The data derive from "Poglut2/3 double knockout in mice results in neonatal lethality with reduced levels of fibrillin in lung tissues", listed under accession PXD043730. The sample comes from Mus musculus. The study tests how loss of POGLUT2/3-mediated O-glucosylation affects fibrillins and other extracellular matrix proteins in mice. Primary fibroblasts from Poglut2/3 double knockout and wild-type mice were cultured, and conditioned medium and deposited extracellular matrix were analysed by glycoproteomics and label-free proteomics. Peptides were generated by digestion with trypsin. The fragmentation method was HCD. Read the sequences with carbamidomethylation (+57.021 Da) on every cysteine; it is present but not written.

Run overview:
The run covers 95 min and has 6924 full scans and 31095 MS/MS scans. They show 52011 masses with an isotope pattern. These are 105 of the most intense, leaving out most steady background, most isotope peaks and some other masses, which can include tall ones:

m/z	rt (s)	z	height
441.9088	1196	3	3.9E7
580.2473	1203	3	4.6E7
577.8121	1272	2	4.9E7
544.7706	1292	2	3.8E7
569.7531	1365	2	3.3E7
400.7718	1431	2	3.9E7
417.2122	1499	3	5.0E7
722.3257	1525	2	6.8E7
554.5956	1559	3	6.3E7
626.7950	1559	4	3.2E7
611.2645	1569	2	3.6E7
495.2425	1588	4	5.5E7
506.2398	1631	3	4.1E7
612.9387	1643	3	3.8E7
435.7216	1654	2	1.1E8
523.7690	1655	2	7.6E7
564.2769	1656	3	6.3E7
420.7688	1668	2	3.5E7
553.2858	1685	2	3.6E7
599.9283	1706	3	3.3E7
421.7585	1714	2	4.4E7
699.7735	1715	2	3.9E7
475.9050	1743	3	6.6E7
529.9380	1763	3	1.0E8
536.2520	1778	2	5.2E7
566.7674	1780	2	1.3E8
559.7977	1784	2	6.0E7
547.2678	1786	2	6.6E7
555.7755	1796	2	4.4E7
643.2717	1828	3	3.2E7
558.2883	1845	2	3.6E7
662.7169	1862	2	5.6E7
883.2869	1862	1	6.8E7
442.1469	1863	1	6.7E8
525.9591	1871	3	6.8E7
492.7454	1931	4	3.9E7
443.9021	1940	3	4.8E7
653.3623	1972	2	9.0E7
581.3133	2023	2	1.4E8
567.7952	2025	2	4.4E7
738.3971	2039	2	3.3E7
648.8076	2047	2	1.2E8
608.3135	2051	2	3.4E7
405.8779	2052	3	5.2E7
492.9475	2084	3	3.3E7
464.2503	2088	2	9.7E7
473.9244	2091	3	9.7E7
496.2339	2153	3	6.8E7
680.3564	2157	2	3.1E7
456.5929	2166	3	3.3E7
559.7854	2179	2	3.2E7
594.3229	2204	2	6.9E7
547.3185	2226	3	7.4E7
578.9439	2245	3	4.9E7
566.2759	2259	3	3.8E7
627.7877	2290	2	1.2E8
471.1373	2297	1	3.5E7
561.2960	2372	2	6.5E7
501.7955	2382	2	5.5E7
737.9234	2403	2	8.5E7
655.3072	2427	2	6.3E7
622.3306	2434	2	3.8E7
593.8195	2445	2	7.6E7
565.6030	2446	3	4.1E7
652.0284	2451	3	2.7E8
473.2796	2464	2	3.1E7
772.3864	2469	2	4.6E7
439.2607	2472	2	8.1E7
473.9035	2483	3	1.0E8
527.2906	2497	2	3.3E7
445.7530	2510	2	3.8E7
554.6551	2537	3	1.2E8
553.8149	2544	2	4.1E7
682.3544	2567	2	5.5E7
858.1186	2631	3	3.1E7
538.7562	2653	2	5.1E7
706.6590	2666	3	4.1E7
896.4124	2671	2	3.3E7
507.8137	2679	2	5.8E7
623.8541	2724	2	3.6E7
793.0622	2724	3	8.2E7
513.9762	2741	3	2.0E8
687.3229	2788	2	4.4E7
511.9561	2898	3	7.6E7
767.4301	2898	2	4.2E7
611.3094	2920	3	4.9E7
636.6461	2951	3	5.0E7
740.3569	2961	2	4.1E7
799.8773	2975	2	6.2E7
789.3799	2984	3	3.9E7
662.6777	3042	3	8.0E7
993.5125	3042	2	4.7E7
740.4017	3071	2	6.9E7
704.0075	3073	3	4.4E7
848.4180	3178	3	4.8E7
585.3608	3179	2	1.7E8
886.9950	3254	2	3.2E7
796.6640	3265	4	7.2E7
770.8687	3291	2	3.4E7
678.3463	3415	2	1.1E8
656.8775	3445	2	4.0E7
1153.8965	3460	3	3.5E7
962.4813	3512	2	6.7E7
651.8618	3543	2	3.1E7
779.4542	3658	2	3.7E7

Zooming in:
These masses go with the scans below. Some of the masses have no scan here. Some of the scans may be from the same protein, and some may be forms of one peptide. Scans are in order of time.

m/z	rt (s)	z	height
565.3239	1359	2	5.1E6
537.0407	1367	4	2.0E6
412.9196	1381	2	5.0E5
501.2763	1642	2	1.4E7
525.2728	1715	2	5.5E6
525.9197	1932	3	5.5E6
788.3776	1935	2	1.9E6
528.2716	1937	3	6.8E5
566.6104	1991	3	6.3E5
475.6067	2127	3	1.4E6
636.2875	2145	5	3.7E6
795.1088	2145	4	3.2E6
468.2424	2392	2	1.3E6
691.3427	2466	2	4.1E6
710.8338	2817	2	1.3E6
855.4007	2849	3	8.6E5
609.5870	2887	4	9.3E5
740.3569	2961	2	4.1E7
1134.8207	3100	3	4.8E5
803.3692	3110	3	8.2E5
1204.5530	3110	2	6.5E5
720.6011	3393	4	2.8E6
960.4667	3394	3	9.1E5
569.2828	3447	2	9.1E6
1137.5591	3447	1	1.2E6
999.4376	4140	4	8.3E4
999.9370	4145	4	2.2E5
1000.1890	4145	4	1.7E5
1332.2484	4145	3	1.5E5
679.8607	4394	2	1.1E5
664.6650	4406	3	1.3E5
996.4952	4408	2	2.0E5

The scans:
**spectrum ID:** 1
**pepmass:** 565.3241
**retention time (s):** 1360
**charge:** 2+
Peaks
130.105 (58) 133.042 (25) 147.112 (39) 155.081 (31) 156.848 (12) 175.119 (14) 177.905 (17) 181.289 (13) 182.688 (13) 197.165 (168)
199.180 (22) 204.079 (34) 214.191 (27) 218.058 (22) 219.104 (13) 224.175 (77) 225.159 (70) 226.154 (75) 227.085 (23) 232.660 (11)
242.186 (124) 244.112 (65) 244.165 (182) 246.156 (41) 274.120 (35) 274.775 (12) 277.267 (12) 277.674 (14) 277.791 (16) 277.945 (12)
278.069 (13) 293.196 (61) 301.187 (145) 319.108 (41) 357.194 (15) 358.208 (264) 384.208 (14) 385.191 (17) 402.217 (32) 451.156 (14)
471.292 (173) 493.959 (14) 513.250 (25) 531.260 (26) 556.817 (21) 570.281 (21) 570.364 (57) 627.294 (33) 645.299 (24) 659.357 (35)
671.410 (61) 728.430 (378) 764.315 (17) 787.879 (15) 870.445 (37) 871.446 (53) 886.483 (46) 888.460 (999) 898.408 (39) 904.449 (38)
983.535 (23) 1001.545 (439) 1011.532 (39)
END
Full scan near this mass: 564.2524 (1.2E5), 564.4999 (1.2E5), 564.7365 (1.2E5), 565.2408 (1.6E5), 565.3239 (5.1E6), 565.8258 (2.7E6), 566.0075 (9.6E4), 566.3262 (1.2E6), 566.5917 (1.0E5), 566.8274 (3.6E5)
Peak labels:
- 147.112: y1
- 244.165: y2
- 301.187: y3
- 358.208: y4
- 471.292: y5
- 570.364: y6
- 671.410: y7
- 728.430: y8
- 888.460: y9
- 1001.545: y10
- 242.186: b2
- 402.217: b3
- 659.357: b6
- 886.483: b9
- 983.535: b10
- 226.154: y2-H2O
- 870.445: y9-H2O
- 224.175: b2-H2O
- 225.159: b2-NH3
- 384.208: b3-H2O
- 385.191: b3-NH3
- 214.191: a2
- 155.081: int. GP
- 218.058: int. CG
- 274.120: int. LC
- 319.108: int. CGT
- 133.042: immonium C(cam)
Best candidate: KLCGTVLGGPK 99%

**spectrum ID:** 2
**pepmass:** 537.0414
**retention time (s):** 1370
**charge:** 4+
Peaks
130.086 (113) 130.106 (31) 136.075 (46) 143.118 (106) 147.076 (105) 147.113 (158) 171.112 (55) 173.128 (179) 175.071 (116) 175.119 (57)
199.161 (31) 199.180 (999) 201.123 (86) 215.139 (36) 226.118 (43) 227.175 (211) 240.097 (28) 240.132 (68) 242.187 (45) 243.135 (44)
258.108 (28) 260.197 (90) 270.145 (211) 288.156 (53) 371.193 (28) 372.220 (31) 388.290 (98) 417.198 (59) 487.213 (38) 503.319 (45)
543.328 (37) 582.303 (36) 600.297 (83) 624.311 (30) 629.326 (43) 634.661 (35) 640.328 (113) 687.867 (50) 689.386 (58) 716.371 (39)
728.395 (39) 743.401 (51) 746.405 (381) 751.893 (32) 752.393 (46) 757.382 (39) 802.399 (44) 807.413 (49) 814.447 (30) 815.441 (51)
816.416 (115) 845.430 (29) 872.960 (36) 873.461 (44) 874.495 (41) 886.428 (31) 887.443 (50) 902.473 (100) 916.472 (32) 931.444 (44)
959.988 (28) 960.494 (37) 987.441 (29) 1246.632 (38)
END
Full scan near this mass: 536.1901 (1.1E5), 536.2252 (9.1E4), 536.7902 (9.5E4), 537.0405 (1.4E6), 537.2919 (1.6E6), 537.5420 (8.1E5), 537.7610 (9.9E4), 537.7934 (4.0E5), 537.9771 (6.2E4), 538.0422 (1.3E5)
Peak labels: nothing assigned
Best candidate: none found

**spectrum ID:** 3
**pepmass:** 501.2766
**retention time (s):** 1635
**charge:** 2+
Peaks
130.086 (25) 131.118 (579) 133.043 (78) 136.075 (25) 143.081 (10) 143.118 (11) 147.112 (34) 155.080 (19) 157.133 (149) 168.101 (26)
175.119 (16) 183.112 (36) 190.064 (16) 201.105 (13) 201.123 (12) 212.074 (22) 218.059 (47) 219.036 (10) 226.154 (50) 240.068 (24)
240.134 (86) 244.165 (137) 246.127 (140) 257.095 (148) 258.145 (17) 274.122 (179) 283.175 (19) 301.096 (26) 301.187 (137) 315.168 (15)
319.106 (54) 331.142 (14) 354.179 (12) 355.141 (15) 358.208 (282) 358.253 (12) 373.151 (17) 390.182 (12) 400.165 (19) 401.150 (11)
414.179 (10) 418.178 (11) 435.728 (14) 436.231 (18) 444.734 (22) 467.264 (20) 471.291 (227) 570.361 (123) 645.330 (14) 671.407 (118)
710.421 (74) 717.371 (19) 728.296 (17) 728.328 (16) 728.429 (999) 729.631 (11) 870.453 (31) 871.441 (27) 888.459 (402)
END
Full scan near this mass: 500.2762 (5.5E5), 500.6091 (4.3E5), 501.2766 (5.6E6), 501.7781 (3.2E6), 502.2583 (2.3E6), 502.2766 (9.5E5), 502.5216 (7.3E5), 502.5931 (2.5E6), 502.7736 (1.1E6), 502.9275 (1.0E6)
Against scan 1, this peptide measures about 128.10 Da lighter. Shared peaks include that scan's y2, y3, y4, y5, y6, y7, y8 and y9. Shifted by that mass: that scan's b3 to 274.122 (b2 here).
Peak labels:
- 147.112: y1
- 244.165: y2
- 301.187: y3
- 358.208: y4
- 471.291: y5
- 570.361: y6
- 671.407: y7
- 728.429: y8
- 888.459: y9
- 444.734: y9++
- 274.122: b2
- 331.142: b3
- 130.086: y1-NH3
- 226.154: y2-H2O
- 283.175: y3-H2O
- 710.421: y8-H2O
- 870.453: y9-H2O
- 871.441: y9-NH3
- 435.728: y9-H2O++
- 414.179: b4-H2O
- 246.127: a2
- 155.080: int. GP
- 183.112: int. TV-H2O
- 190.064: int. CG-CO
- 201.123: int. TV
- 218.059: int. CG
- 240.134: int. GTV-H2O
- 258.145: int. GTV
- 301.096: int. CGT-H2O
- 319.106: int. CGT
- 418.178: int. CGTV
- 133.043: immonium C(cam)
Best candidate: LCGTVLGGPK 99%

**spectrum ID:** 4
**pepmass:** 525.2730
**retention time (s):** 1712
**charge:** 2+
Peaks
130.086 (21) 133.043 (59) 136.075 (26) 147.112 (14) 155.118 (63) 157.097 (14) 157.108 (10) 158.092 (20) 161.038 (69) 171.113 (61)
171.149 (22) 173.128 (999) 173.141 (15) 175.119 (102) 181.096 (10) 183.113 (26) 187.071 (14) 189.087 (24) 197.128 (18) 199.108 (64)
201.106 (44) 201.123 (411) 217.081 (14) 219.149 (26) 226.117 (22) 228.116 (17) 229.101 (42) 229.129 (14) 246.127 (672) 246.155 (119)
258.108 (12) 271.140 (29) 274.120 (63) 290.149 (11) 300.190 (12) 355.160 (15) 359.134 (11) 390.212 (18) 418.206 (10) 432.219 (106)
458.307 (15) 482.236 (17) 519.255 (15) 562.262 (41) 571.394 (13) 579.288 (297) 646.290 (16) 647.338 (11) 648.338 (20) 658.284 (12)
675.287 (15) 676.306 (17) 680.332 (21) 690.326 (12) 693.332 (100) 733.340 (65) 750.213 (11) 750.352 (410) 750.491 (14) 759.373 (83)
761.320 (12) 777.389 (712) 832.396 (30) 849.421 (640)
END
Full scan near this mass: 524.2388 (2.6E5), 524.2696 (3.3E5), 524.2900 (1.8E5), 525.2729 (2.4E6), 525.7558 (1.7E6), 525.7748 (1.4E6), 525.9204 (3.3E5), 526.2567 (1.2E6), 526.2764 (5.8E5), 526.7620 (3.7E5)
Peak labels:
- 175.119: y1
- 246.155: y2
- 432.219: y4
- 579.288: y5
- 290.149: y5++
- 693.332: y6
- 750.352: y7
- 849.421: y8
- 201.123: b2
- 300.190: b3
- 157.108: y1-H2O
- 158.092: y1-NH3
- 229.129: y2-NH3
- 562.262: y5-NH3
- 676.306: y6-NH3
- 832.396: y8-NH3
- 183.113: b2-H2O
- 173.128: a2
- 157.097: int. VG
- 187.071: int. GE
- 258.108: int. GEA
- 271.140: int. VGN
- 418.206: int. VGNF
Best candidate: TVVGNFGEAR 99%

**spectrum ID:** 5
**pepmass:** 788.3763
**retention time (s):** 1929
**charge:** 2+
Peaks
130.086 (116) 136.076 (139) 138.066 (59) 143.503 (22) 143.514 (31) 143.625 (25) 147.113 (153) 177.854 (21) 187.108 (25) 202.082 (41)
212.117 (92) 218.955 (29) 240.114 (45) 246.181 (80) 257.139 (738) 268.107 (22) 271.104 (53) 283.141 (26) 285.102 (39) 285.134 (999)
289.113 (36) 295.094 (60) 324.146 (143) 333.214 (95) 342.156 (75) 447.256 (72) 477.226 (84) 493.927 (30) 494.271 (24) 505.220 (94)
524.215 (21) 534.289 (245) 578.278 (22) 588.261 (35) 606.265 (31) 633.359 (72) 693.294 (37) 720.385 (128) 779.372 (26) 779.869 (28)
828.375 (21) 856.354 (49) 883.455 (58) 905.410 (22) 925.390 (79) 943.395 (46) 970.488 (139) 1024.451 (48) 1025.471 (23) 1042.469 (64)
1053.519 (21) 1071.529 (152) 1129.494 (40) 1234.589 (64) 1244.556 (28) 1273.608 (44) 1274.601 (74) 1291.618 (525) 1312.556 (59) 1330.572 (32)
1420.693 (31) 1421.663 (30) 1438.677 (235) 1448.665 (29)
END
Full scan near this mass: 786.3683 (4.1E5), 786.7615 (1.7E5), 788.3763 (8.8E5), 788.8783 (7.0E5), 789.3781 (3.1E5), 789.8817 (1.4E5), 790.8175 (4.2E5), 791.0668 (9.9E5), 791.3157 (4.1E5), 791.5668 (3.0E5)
Peak labels:
- 147.113: y1
- 246.181: y2
- 333.214: y3
- 447.256: y4
- 534.289: y5
- 633.359: y6
- 720.385: y7
- 883.455: y8
- 970.488: y9
- 1071.529: y10
- 1234.589: y11
- 1291.618: y12
- 1438.677: y13
- 285.134: b2
- 342.156: b3
- 505.220: b4
- 606.265: b5
- 693.294: b6
- 856.354: b7
- 943.395: b8
- 1042.469: b9
- 1129.494: b10
- 1330.572: b12
- 130.086: y1-NH3
- 477.226: y9-NH3++
- 1053.519: y10-H2O
- 1273.608: y12-H2O
- 1274.601: y12-NH3
- 1420.693: y13-H2O
- 1421.663: y13-NH3
- 324.146: b3-H2O
- 588.261: b5-H2O
- 925.390: b8-H2O
- 1024.451: b9-H2O
- 1312.556: b12-H2O
- 257.139: a2
- 779.372: prec-H2O++
- 779.869: prec-NH3++
- 187.108: int. SV
- 202.082: int. SN
- 271.104: int. SNS-H2O
- 289.113: int. SNS
- 136.076: immonium Y
Best candidate: HFGYTSYSVSNSVK 99%

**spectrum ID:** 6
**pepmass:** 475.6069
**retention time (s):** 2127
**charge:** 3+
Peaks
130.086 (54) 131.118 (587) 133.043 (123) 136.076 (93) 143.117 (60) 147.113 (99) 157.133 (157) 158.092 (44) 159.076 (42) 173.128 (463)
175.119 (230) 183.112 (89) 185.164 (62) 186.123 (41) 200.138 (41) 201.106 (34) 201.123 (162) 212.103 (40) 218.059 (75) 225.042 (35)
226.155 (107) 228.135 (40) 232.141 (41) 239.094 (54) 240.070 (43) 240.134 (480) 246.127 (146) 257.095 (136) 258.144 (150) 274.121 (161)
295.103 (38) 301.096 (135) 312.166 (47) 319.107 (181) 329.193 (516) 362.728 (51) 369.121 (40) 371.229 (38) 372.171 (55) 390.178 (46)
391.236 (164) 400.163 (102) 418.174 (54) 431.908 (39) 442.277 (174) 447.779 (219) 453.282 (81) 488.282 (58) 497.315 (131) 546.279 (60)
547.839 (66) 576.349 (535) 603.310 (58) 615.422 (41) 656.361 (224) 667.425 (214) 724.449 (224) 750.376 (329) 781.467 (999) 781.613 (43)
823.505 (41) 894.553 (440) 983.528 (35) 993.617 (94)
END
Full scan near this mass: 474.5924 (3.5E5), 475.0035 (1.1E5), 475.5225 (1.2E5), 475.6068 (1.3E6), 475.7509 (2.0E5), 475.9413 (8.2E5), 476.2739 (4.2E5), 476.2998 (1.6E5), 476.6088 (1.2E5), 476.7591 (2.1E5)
Relative to scan 3, the neutral mass is about 423.26 Da heavier. Recurring here: that scan's b2. Moved by the same mass: that scan's y2 to 667.425 (y6 here), y3 to 724.449 (y7 here), y4 to 781.467 (y8 here), y5 to 894.553 (y9 here), y6 to 993.617 (y10 here).
Peak labels:
- 175.119: y1
- 232.141: y2
- 329.193: y3
- 442.277: y4
- 667.425: y6
- 724.449: y7
- 362.728: y7++
- 781.467: y8
- 391.236: y8++
- 894.553: y9
- 447.779: y9++
- 993.617: y10
- 497.315: y10++
- 547.839: y11++
- 576.349: y12++
- 656.361: y13++
- 274.121: b2
- 983.528: b10
- 158.092: y1-NH3
- 312.166: y3-NH3
- 246.127: a2
- 159.076: int. GT
- 173.128: int. TV-CO
- 183.112: int. TV-H2O
- 201.123: int. TV
- 212.103: int. GGP
- 218.059: int. CG
- 226.155: int. PK
- 228.135: int. LGG
- 240.134: int. GTV-H2O
- 258.144: int. GTV
- 301.096: int. CGT-H2O
- 319.107: int. CGT
- 371.229: int. GTVL
- 418.174: int. CGTV
- 133.043: immonium C(cam)
Best candidate: LCGTVLGGPKLPGR 99%

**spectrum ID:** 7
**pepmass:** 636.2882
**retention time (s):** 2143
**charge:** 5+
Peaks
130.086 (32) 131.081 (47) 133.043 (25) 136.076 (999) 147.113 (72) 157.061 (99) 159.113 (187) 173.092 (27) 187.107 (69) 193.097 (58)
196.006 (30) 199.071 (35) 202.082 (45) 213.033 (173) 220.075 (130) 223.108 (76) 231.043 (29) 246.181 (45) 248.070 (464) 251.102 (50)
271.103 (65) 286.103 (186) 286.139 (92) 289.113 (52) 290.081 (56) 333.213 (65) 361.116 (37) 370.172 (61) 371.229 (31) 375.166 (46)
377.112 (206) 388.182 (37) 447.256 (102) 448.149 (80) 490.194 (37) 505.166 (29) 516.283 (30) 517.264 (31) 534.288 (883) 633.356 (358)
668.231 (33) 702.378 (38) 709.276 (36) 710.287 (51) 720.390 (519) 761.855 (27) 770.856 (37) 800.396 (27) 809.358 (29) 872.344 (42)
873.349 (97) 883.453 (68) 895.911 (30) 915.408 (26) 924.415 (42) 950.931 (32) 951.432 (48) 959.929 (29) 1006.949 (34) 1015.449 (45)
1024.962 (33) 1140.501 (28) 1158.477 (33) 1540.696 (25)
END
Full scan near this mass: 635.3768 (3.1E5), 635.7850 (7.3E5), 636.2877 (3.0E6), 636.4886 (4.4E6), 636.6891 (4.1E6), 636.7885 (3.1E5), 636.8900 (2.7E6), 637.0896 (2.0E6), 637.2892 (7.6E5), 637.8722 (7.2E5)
Against scan 5, this peptide measures about 1601.67 Da heavier. Shared peaks include that scan's y1, y2, y3, y4, y5, y6, y7 and y8.
Peak labels:
- 147.113: y1
- 246.181: y2
- 333.213: y3
- 447.256: y4
- 534.288: y5
- 633.356: y6
- 720.390: y7
- 883.453: y8
- 248.070: b2
- 377.112: b3
- 448.149: b4
- 505.166: b5
- 668.231: b6
- 130.086: y1-NH3
- 517.264: y5-NH3
- 702.378: y7-H2O
- 220.075: a2
- 159.113: int. SV-CO
- 187.107: int. SV
- 202.082: int. SN
- 223.108: int. YS-CO
- 251.102: int. YS
- 271.103: int. SNS-H2O
- 289.113: int. SNS
- 290.081: int. CE
- 361.116: int. CEA
- 388.182: int. SVSN
- 133.043: immonium C(cam)
- 136.076: immonium Y
Best candidate: SCEAGYSPSYKEDKHFGYTSYSVSNSVK 90%

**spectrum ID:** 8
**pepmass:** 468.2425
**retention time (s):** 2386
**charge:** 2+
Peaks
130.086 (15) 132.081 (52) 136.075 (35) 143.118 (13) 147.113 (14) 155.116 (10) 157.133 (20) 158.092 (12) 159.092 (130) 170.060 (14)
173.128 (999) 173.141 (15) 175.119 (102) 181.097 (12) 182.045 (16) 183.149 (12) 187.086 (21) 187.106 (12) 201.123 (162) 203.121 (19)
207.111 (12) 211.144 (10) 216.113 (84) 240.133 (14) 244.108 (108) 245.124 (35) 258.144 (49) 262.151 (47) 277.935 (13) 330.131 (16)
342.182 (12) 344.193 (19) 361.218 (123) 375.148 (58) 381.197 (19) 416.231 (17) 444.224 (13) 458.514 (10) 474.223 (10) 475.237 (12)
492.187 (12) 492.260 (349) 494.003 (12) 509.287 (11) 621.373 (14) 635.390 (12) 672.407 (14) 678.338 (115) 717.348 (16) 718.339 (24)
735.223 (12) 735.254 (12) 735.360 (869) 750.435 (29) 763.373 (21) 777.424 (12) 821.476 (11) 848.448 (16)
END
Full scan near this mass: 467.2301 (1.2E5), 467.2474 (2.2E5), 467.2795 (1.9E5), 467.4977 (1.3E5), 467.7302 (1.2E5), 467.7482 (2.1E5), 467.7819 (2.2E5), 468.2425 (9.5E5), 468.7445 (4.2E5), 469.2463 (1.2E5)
Peak labels:
- 175.119: y1
- 262.151: y2
- 361.218: y3
- 492.260: y4
- 678.338: y5
- 735.360: y6
- 848.448: y7
- 201.123: b2
- 258.144: b3
- 444.224: b4
- 158.092: y1-NH3
- 245.124: y2-NH3
- 344.193: y3-NH3
- 475.237: y4-NH3
- 717.348: y6-H2O
- 718.339: y6-NH3
- 240.133: b3-H2O
- 173.128: a2
- 416.231: a4
- 187.106: int. VS
- 216.113: int. GW-CO
- 244.108: int. GW
- 375.148: int. GWM
- 159.092: immonium W
Best candidate: SLGWMVSR 99%

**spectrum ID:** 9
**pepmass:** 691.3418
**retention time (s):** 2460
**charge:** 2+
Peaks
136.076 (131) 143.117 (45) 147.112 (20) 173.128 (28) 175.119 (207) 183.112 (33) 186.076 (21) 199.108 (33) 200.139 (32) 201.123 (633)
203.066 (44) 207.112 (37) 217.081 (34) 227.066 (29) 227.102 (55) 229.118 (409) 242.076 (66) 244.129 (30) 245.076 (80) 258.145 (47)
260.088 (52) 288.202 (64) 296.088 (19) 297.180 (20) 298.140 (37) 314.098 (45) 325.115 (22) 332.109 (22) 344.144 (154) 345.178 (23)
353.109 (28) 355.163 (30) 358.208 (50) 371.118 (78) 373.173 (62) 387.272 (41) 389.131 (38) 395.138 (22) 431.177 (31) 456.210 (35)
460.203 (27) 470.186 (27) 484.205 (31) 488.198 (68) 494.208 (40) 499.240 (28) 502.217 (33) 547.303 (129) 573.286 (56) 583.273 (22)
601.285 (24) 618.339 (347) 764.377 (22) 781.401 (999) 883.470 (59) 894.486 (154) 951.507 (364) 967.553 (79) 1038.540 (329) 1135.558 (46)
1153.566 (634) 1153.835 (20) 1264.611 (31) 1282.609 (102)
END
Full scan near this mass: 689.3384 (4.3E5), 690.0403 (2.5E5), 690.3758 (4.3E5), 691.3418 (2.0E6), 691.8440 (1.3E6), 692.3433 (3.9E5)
Peak labels:
- 175.119: y1
- 288.202: y2
- 387.272: y3
- 547.303: y4
- 618.339: y5
- 781.401: y6
- 894.486: y7
- 951.507: y8
- 1038.540: y9
- 1153.566: y10
- 1282.609: y11
- 229.118: b2
- 344.144: b3
- 431.177: b4
- 488.198: b5
- 601.285: b6
- 764.377: y6-NH3
- 1135.558: y10-H2O
- 470.186: b5-H2O
- 583.273: b6-H2O
- 201.123: a2
- 460.203: a5
- 573.286: a6
- 203.066: int. DS
- 217.081: int. ED-CO
- 227.066: int. ED-H2O
- 242.076: int. DSG-H2O
- 245.076: int. ED
- 258.145: int. SGI
- 260.088: int. DSG
- 314.098: int. EDS-H2O
- 332.109: int. EDS
- 373.173: int. DSGI
- 389.131: int. EDSG
- 395.138: int. YAC
- 494.208: int. YACV
- 136.076: immonium Y
Best candidate: VEDSGIYACVIR 99%

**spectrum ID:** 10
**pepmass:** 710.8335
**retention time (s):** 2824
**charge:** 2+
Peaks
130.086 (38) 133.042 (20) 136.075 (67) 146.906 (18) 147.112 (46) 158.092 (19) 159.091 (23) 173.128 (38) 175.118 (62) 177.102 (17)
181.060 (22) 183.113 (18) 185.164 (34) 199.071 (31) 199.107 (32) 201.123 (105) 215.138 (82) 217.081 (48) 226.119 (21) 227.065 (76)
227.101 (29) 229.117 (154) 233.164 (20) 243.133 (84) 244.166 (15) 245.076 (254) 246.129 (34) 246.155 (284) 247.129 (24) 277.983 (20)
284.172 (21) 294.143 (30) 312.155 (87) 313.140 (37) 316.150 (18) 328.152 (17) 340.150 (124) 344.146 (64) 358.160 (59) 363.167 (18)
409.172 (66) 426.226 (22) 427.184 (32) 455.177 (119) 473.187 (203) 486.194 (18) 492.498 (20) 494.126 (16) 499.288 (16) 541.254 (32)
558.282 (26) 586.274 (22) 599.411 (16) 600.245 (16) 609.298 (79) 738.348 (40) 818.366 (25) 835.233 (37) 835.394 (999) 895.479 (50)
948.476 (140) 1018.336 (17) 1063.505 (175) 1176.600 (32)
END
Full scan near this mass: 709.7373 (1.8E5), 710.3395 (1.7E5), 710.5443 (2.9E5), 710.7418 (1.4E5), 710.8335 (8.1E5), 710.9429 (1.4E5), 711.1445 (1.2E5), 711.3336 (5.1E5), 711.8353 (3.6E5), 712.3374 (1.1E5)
Peak labels:
- 175.118: y1
- 246.155: y2
- 609.298: y5
- 835.394: y7
- 948.476: y8
- 1063.505: y9
- 245.076: b2
- 358.160: b3
- 473.187: b4
- 586.274: b5
- 158.092: y1-NH3
- 818.366: y7-NH3
- 227.065: b2-H2O
- 340.150: b3-H2O
- 455.177: b4-H2O
- 217.081: a2
- 199.107: int. PE-CO
- 201.123: int. DI-CO
- 227.101: int. PE
- 229.117: int. DI
- 328.152: int. PET
- 344.146: int. DID
Best candidate: EDIDLPETFDAR 99%

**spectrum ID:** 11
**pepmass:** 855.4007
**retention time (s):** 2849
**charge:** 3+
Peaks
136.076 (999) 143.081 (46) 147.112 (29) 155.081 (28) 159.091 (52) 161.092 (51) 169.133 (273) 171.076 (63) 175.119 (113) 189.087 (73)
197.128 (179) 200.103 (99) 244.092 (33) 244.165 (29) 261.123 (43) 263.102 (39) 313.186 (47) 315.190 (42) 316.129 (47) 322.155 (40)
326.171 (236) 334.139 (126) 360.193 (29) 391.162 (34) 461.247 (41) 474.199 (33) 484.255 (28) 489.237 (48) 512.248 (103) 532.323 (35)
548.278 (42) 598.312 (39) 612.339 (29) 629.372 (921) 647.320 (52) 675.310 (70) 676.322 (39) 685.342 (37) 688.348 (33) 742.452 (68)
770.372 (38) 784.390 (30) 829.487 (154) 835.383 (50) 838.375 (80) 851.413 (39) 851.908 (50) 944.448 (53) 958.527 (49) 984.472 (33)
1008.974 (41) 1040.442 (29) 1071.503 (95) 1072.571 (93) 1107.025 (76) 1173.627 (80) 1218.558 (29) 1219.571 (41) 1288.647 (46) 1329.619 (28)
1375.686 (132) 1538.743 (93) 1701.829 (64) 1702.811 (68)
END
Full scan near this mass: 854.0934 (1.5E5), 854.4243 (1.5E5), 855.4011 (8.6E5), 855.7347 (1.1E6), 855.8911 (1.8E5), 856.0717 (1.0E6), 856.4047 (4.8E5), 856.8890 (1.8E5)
Peak labels:
- 175.119: y1
- 532.323: y4
- 629.372: y5
- 315.190: y5++
- 742.452: y6
- 829.487: y7
- 958.527: y8
- 1072.571: y9
- 1173.627: y10
- 1288.647: y11
- 1375.686: y12
- 688.348: y12++
- 1538.743: y13
- 1701.829: y14
- 851.413: y14++
- 944.448: y15++
- 1008.974: y16++
- 1107.025: y18++
- 189.087: b2
- 548.278: b5
- 612.339: y5-NH3
- 171.076: b2-H2O
- 334.139: b3-H2O
- 161.092: a2
- 169.133: int. PV-CO
- 197.128: int. PV
- 244.092: int. NE
- 261.123: int. YP
- 316.129: int. EW
- 326.171: int. PVE
- 360.193: int. YPV
- 489.237: int. YPVE
- 512.248: int. PVEW
- 675.310: int. PVEWY
- 838.375: int. PVEWYY
- 136.076: immonium Y
- 159.091: immonium W
- 851.908: y14++ iso1
Best candidate: STYPVEWYYSDTNESIPTQKR 99%
Probably mixed in: FDQTFSAEWHQWK (2+), giving y1 147.112, b2 263.102, b3 391.162, y3 461.247, y4 598.312, y5 784.390, y7 984.472, y8 1071.503

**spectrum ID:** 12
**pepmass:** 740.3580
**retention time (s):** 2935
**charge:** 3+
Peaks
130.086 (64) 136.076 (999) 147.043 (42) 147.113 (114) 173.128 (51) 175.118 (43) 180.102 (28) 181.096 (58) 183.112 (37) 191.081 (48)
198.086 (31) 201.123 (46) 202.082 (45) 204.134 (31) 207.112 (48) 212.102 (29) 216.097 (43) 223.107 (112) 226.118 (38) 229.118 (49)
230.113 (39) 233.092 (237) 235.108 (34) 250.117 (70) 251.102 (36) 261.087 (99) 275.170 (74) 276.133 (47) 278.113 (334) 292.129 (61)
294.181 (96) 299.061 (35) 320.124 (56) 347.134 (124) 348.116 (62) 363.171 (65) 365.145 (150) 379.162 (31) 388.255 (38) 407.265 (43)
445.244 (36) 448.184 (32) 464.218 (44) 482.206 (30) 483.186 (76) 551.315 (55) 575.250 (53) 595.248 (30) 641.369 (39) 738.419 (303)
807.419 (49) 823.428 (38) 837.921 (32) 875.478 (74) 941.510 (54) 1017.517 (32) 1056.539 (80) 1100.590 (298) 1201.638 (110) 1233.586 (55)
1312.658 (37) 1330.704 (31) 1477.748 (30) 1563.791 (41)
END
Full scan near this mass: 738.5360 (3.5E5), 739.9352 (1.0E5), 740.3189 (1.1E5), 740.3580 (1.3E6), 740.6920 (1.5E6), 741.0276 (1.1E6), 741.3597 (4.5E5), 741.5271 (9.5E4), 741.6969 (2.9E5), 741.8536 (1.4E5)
Peak labels:
- 147.113: y1
- 294.181: y2
- 407.265: y3
- 204.134: y3++
- 641.369: y5
- 738.419: y6
- 875.478: y7
- 1100.590: y9
- 1201.638: y10
- 1563.791: y13
- 278.113: b2
- 365.145: b3
- 130.086: y1-NH3
- 1312.658: y11-NH3
- 837.921: y14-NH3++
- 261.087: b2-NH3
- 347.134: b3-H2O
- 348.116: b3-NH3
- 250.117: a2
- 198.086: int. QS-H2O
- 202.082: int. NS
- 207.112: int. SF-CO
- 212.102: int. QT-H2O
- 216.097: int. QS
- 223.107: int. SY-CO
- 226.118: int. PQ
- 230.113: int. QT
- 233.092: int. SY-H2O
- 235.108: int. SF
- 251.102: int. SY
- 276.133: int. FQ
- 292.129: int. YQ
- 379.162: int. SYQ
- 445.244: int. PSFL
- 136.076: immonium Y
Best candidate: YNSYQSFQTPQHPSFLFK 99%

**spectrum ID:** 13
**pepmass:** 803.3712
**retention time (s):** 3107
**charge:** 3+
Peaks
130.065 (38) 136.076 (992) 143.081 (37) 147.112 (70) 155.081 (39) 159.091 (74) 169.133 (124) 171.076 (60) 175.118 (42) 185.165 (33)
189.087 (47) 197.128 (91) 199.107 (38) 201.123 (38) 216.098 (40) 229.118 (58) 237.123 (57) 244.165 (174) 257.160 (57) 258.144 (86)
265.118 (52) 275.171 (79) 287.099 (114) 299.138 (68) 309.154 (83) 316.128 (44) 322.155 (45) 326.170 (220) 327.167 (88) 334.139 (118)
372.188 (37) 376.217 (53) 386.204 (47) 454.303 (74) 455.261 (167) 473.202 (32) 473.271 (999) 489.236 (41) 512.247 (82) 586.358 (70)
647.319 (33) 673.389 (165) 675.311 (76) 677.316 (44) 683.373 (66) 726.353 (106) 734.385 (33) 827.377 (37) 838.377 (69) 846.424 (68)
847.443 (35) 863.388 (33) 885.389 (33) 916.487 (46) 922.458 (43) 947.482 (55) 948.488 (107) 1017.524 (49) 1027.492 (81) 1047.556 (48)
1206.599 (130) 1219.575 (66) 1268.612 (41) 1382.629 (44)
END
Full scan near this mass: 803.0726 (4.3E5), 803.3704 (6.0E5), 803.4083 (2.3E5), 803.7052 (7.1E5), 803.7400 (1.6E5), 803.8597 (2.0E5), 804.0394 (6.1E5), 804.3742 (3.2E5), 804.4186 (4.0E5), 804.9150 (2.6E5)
Relative to scan 11, the neutral mass is about 156.09 Da lighter. Shared peaks include that scan's b2. Moved by the same mass: scan 11's y6 to 586.358 (y5 here), y7 to 673.389 (y6 here), y9 to 916.487 (y8 here), y10 to 1017.524 (y9 here), y12 to 1219.575 (y11 here).
Peak labels:
- 147.112: y1
- 275.171: y2
- 376.217: y3
- 473.271: y4
- 586.358: y5
- 673.389: y6
- 916.487: y8
- 1017.524: y9
- 1219.575: y11
- 1382.629: y12
- 189.087: b2
- 677.316: b6
- 863.388: b7
- 257.160: y2-H2O
- 258.144: y2-NH3
- 455.261: y4-H2O
- 171.076: b2-H2O
- 334.139: b3-H2O
- 169.133: int. PV-CO
- 197.128: int. PV
- 199.107: int. PT
- 201.123: int. SI
- 216.098: int. TN
- 229.118: int. VE
- 237.123: int. TY-CO
- 265.118: int. TY
- 309.154: int. PTQ-H2O
- 316.128: int. EW
- 326.170: int. PVE
- 327.167: int. PTQ
- 489.236: int. YPVE
- 512.247: int. PVEW
- 675.311: int. PVEWY
- 838.377: int. PVEWYY
- 136.076: immonium Y
- 159.091: immonium W
Best candidate: STYPVEWYYSDTNESIPTQK 99%

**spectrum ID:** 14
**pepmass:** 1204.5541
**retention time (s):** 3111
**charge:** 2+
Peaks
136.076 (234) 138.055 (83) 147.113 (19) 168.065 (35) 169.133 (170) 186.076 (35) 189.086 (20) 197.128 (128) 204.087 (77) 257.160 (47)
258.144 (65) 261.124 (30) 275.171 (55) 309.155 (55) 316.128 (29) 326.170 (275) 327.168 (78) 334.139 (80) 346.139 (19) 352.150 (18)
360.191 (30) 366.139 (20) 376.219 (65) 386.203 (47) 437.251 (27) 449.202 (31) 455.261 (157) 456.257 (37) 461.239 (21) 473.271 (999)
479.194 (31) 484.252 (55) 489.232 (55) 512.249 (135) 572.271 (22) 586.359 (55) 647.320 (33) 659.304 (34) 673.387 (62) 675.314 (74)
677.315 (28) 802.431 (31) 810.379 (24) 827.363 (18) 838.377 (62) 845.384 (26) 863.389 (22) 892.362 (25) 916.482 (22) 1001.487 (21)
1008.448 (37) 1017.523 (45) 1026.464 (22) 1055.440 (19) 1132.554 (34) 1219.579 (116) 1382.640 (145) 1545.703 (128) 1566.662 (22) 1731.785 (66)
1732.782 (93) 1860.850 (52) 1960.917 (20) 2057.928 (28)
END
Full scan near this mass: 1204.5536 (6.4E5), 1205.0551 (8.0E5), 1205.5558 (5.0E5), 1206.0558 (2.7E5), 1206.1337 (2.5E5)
The same neutral mass as scan 13, at another charge and at about the same time. Shared peaks include scan 13's y3, y4, y5, y6, y8, y9, y11 and y12.
Peak labels:
- 147.113: y1
- 275.171: y2
- 376.219: y3
- 473.271: y4
- 586.359: y5
- 673.387: y6
- 802.431: y7
- 916.482: y8
- 1017.523: y9
- 1132.554: y10
- 1219.579: y11
- 1382.640: y12
- 1545.703: y13
- 1731.785: y14
- 189.086: b2
- 352.150: b3
- 449.202: b4
- 677.315: b6
- 863.389: b7
- 1026.464: b8
- 257.160: y2-H2O
- 258.144: y2-NH3
- 455.261: y4-H2O
- 334.139: b3-H2O
- 659.304: b6-H2O
- 845.384: b7-H2O
- 1008.448: b8-H2O
- 169.133: int. PV-CO
- 197.128: int. PV
- 261.124: int. YP
- 309.155: int. PTQ-H2O
- 316.128: int. EW
- 326.170: int. PVE
- 327.168: int. PTQ
- 360.191: int. YPV
- 461.239: int. TYPV
- 479.194: int. EWY
- 489.232: int. YPVE
- 512.249: int. PVEW
- 675.314: int. PVEWY
- 838.377: int. PVEWYY
- 136.076: immonium Y
- 1732.782: y14 iso1
Best candidate: STYPVEWYYSDTNESIPTQK 99%

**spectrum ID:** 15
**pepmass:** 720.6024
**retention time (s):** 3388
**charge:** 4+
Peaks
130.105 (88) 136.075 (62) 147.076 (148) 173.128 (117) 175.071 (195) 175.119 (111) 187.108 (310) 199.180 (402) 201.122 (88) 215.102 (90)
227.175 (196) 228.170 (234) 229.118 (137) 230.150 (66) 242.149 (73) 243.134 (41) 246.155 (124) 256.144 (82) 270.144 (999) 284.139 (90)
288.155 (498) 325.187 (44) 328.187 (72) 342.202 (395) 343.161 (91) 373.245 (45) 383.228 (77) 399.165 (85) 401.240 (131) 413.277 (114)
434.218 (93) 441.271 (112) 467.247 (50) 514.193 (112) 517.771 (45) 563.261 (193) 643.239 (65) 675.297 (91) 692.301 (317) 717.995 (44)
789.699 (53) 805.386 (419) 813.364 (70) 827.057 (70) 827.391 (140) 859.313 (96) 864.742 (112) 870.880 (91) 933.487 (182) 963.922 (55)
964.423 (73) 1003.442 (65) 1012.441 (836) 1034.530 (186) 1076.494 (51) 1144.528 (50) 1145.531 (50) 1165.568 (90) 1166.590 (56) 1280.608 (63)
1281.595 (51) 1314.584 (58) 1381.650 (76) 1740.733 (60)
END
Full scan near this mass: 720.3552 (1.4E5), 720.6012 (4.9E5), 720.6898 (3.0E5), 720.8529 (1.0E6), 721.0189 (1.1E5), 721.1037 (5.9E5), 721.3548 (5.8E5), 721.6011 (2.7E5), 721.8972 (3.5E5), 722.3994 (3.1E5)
Peak labels:
- 175.119: y1
- 434.218: y3
- 563.261: y4
- 692.301: y5
- 805.386: y6
- 933.487: y7
- 467.247: y7++
- 1034.530: y8
- 517.771: y8++
- 1165.568: y9
- 1280.608: y10
- 1381.650: y11
- 813.364: y13++
- 1740.733: y14
- 870.880: y14++
- 963.922: y15++
- 1012.441: y16++
- 675.297: y16+++
- 1076.494: y17++
- 717.995: y17+++
- 827.057: y20+++
- 864.742: y21+++
- 175.071: b2
- 288.155: b3
- 401.240: b4
- 1003.442: y16-H2O++
- 270.144: b3-H2O
- 383.228: b4-H2O
- 147.076: a2
- 373.245: a4
- 173.128: int. SI-CO
- 187.108: int. DV-CO
- 199.180: int. IL-CO
- 201.122: int. SI
- 215.102: int. DV
- 227.175: int. IL
- 228.170: int. VK
- 229.118: int. LD
- 230.150: int. TK
- 243.134: int. LE
- 256.144: int. PW-CO
- 284.139: int. PW
- 328.187: int. LDV
- 342.202: int. LLD
- 399.165: int. PWD
- 441.271: int. LLDV
- 514.193: int. PWDD
- 643.239: int. PWDDE
- 827.391: y20+++ iso1
- 964.423: y15++ iso1
Best candidate: SSILLDVKPWDDETDMTKLEECVR 99%

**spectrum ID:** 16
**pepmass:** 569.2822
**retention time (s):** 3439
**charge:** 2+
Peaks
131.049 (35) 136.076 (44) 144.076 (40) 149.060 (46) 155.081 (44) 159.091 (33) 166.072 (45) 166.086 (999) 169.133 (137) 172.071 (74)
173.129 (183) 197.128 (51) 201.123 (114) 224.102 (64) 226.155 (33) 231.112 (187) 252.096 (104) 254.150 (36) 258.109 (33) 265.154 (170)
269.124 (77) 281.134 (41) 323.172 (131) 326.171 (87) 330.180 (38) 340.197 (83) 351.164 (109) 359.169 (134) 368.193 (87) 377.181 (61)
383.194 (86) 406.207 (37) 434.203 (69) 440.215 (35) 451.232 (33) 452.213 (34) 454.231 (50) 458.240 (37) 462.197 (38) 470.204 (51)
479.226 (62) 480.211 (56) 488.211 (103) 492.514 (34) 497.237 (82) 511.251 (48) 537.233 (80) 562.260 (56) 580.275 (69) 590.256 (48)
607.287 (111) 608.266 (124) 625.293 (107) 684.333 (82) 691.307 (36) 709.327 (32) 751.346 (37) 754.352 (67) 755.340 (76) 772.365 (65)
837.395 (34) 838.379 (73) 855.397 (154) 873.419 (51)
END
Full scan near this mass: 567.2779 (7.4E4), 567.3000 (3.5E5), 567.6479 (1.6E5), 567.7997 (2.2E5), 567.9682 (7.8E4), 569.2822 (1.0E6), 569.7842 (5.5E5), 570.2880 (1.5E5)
Peak labels:
- 166.086: y1
- 265.154: y2
- 172.071: b2
- 269.124: b3
- 368.193: b4
- 497.237: b5
- 625.293: b7
- 772.365: b8
- 873.419: b9
- 252.096: b3-NH3
- 351.164: b4-NH3
- 479.226: b5-H2O
- 480.211: b5-NH3
- 537.233: b6-NH3
- 607.287: b7-H2O
- 608.266: b7-NH3
- 754.352: b8-H2O
- 755.340: b8-NH3
- 855.397: b9-H2O
- 144.076: a2
- 340.197: a4
- 155.081: int. GP
- 169.133: int. PV-CO
- 173.129: int. TV-CO
- 197.128: int. PV
- 201.123: int. TV
- 254.150: int. GPV
- 258.109: int. EGA
- 326.171: int. PVE
- 377.181: int. GAFT
- 383.194: int. GPVE
- 454.231: int. PVEGA
Best candidate: NGPVEGAFTVF 99%

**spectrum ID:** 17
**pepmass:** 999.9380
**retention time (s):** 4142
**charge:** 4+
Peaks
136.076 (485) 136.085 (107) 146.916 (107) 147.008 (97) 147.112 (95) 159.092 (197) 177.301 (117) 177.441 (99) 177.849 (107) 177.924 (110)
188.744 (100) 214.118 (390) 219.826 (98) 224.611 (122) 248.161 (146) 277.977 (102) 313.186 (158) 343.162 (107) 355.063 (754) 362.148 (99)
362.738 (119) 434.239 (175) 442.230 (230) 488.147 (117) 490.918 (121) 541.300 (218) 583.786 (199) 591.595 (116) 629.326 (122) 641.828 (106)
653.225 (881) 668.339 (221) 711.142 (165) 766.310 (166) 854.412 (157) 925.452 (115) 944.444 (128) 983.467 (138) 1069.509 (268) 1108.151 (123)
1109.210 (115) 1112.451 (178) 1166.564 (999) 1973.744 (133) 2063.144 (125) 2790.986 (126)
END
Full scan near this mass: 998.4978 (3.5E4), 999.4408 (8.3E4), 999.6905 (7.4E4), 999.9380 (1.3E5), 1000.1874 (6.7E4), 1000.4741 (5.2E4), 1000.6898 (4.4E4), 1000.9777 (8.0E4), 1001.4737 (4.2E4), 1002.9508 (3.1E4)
Peak labels:
- 147.112: y1
- 248.161: y2
- 434.239: y3
- 668.339: y5
- 854.412: y6
- 925.452: y7
- 1069.509: y9
- 1166.564: y10
- 583.786: y10++
- 214.118: b2
- 313.186: b3
- 442.230: b4
- 541.300: b5
- 343.162: int. NVE
- 136.076: immonium Y
- 159.092: immonium W
Best candidate: VNVEVSAEDLLTCCGIQCGDGCNGGYPSGAWSFWTK picked at isotope +2 85%; alternatively other 15%

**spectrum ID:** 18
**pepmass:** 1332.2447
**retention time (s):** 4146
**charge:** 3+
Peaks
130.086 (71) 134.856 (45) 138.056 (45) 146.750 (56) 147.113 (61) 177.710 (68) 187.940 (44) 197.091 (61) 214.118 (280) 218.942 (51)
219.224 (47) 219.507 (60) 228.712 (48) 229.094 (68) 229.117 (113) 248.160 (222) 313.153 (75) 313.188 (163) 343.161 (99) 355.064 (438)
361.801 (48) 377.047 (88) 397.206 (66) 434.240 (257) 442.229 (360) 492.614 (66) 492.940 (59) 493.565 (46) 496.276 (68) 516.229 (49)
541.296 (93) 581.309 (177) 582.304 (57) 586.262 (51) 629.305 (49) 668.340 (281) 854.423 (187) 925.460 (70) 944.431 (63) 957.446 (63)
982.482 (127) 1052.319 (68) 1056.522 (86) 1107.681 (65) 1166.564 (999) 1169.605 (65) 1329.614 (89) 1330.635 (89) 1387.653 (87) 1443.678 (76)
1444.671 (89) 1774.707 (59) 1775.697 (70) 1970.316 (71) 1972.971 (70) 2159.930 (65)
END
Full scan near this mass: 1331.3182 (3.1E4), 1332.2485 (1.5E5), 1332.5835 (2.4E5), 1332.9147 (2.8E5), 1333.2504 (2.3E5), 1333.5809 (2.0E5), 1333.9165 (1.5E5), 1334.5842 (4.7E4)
Peak labels:
- 147.113: y1
- 248.160: y2
- 434.240: y3
- 581.309: y4
- 668.340: y5
- 854.423: y6
- 925.460: y7
- 982.482: y8
- 1166.564: y10
- 1443.678: y13
- 214.118: b2
- 313.188: b3
- 442.229: b4
- 541.296: b5
- 1056.522: b10
- 1169.605: b11
- 130.086: y1-NH3
- 197.091: b2-NH3
- 229.094: int. NGG
- 229.117: int. VE
- 313.153: int. PSGA
- 343.161: int. NVE
- 586.262: int. PSGAWS
- 1444.671: y13 iso1
Best candidate: VNVEVSAEDLLTCCGIQCGDGCNGGYPSGAWSFWTK 90%

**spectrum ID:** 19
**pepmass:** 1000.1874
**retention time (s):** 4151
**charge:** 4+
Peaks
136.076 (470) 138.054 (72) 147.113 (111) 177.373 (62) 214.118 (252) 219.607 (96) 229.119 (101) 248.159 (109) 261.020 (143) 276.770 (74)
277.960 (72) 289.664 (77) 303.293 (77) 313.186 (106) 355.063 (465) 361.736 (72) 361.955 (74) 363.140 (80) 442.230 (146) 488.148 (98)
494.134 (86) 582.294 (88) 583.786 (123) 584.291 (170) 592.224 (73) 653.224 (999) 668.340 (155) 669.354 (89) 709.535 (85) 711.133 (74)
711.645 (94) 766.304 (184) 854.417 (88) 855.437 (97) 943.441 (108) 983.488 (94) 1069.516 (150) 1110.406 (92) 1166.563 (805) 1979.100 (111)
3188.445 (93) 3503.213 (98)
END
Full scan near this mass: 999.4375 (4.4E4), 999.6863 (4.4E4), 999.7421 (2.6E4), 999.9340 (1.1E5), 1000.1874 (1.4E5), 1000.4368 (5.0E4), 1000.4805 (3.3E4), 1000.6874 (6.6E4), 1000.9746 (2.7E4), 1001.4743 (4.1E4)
Peak labels:
- 147.113: y1
- 248.159: y2
- 668.340: y5
- 854.417: y6
- 1069.516: y9
- 1166.563: y10
- 583.786: y10++
- 214.118: b2
- 313.186: b3
- 442.230: b4
- 943.441: b9
- 136.076: immonium Y
- 584.291: y10++ iso1
Best candidate: VNVEVSAEDLLTCCGIQCGDGCNGGYPSGAWSFWTK picked at isotope +3 80%; alternatively VNVEVSAEDLLTCCGIQCGDGCN[Deamidated]GGYPSGAWSFWTK picked at isotope +2 5%

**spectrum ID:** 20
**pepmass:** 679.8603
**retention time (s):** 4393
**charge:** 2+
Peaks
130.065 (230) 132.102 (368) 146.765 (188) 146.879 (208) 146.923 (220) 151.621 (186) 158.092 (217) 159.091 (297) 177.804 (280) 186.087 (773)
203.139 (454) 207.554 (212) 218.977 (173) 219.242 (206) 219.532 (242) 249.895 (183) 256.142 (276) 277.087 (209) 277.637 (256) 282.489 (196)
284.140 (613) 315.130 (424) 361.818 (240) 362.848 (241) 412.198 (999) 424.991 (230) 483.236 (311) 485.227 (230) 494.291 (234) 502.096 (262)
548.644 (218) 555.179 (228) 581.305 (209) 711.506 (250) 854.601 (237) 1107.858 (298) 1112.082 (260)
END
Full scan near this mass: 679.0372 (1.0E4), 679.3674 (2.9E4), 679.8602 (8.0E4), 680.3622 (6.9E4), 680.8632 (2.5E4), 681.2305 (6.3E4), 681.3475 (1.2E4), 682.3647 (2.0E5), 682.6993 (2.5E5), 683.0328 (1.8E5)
Peak labels:
- 132.102: y1
- 203.139: y2
- 186.087: b2
- 315.130: b3
- 158.092: a2
- 412.198: int. PWQ
- 483.236: int. PWQA
- 159.091: immonium W
Best candidate: NAELGLFPWQAL 80%; alternatively other 20%

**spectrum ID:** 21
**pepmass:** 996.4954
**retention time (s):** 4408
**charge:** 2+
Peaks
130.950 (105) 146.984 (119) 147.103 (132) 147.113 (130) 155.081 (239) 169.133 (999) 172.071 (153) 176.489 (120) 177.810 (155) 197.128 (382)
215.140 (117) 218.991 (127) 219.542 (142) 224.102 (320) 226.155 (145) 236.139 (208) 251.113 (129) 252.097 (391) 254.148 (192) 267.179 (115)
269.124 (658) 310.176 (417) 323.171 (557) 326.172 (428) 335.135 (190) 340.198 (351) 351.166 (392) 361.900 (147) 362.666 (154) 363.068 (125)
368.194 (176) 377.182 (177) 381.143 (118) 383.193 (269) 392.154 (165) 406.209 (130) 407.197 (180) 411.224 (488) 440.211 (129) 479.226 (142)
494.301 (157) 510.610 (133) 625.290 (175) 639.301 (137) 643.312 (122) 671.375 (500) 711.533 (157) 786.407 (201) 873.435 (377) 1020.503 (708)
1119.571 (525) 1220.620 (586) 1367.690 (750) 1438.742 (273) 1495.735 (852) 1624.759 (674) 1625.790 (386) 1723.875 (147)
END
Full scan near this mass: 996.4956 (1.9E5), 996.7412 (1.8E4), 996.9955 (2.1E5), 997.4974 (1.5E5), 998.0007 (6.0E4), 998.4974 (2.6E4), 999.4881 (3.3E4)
Relative to scan 16, the neutral mass is about 854.43 Da heavier. Shared peaks include that scan's b2, b3, b4 and b7. Shifted by that mass: scan 16's y1 to 1020.503 (y8 here), y2 to 1119.571 (y9 here).
Peak labels:
- 147.113: y1
- 310.176: y2
- 411.224: y3
- 671.375: y5
- 786.407: y6
- 873.435: y7
- 1020.503: y8
- 1119.571: y9
- 1220.620: y10
- 1367.690: y11
- 1438.742: y12
- 1495.735: y13
- 1624.759: y14
- 1723.875: y15
- 172.071: b2
- 269.124: b3
- 368.194: b4
- 625.290: b7
- 251.113: b3-H2O
- 252.097: b3-NH3
- 351.166: b4-NH3
- 479.226: b5-H2O
- 340.198: a4
- 155.081: int. GP
- 169.133: int. PV-CO
- 197.128: int. PV
- 215.140: int. LT
- 254.148: int. GPV
- 326.172: int. PVE
- 377.182: int. GAFT
- 383.193: int. GPVE
Best candidate: NGPVEGAFTVFSDFLTYK 99%

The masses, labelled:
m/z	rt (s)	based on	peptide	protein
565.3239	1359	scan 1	KLCGTVLGGPK	Ctsb
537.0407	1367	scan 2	unlabelled	-
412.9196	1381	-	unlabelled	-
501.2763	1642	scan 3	LCGTVLGGPK	Ctsb
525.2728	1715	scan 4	TVVGNFGEAR	Il1rl1
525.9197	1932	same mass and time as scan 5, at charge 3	HFGYTSYSVSNSVK	Ctsb
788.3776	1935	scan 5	HFGYTSYSVSNSVK	Ctsb
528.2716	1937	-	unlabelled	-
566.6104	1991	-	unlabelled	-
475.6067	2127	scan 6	LCGTVLGGPKLPGR	Ctsb
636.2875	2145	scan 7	SCEAGYSPSYKEDKHFGYTSYSVSNSVK	Ctsb
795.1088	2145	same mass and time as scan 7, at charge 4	SCEAGYSPSYKEDKHFGYTSYSVSNSVK	Ctsb
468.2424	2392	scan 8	SLGWMVSR	Lgals3bp
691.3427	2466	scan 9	VEDSGIYACVIR	Il1rl1
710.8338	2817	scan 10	EDIDLPETFDAR	Ctsb
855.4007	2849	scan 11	STYPVEWYYSDTNESIPTQKR	Il1rl1
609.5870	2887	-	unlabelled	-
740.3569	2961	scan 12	YNSYQSFQTPQHPSFLFK	Lgals3bp
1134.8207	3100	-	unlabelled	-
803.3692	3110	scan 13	STYPVEWYYSDTNESIPTQK	Il1rl1
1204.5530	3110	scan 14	STYPVEWYYSDTNESIPTQK	Il1rl1
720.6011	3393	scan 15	SSILLDVKPWDDETDMTKLEECVR	Eef1b
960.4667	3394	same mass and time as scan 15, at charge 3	SSILLDVKPWDDETDMTKLEECVR	Eef1b
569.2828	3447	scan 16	NGPVEGAFTVF	Ctsb
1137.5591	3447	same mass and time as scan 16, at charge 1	NGPVEGAFTVF	Ctsb
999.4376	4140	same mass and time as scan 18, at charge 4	VNVEVSAEDLLTCCGIQCGDGCNGGYPSGAWSFWTK	Ctsb
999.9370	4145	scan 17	VNVEVSAEDLLTCCGIQCGDGCNGGYPSGAWSFWTK picked at isotope +2	Ctsb
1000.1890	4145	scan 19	VNVEVSAEDLLTCCGIQCGDGCNGGYPSGAWSFWTK picked at isotope +3 (uncertain)	Ctsb
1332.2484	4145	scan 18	VNVEVSAEDLLTCCGIQCGDGCNGGYPSGAWSFWTK	Ctsb
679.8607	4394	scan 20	NAELGLFPWQAL (uncertain)	Masp1 (or a close relative), if the peptide is right
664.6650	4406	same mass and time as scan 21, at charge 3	NGPVEGAFTVFSDFLTYK	Ctsb
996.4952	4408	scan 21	NGPVEGAFTVFSDFLTYK	Ctsb

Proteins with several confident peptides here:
- Scans 1, 3, 5, 6, 7, 10, 16, 17, 18, 19 and 21: 9 peptides of Cathepsin B (Ctsb, P10605). These scans cover residues 57-71, 76-87, 129-164, 210-237 and 246-263 of its 339 residues.
- Scans 4, 9, 11, 13 and 14: 4 peptides of Interleukin-1 receptor-like 1 (Il1rl1, P14719). These scans cover residues 48-68, 85-96 and 261-270 of its 567 residues.
- Scans 8 and 12: 2 peptides of Galectin-3-binding protein (Lgals3bp, Q07797). These scans cover residues 105-112 and 447-464 of its 577 residues.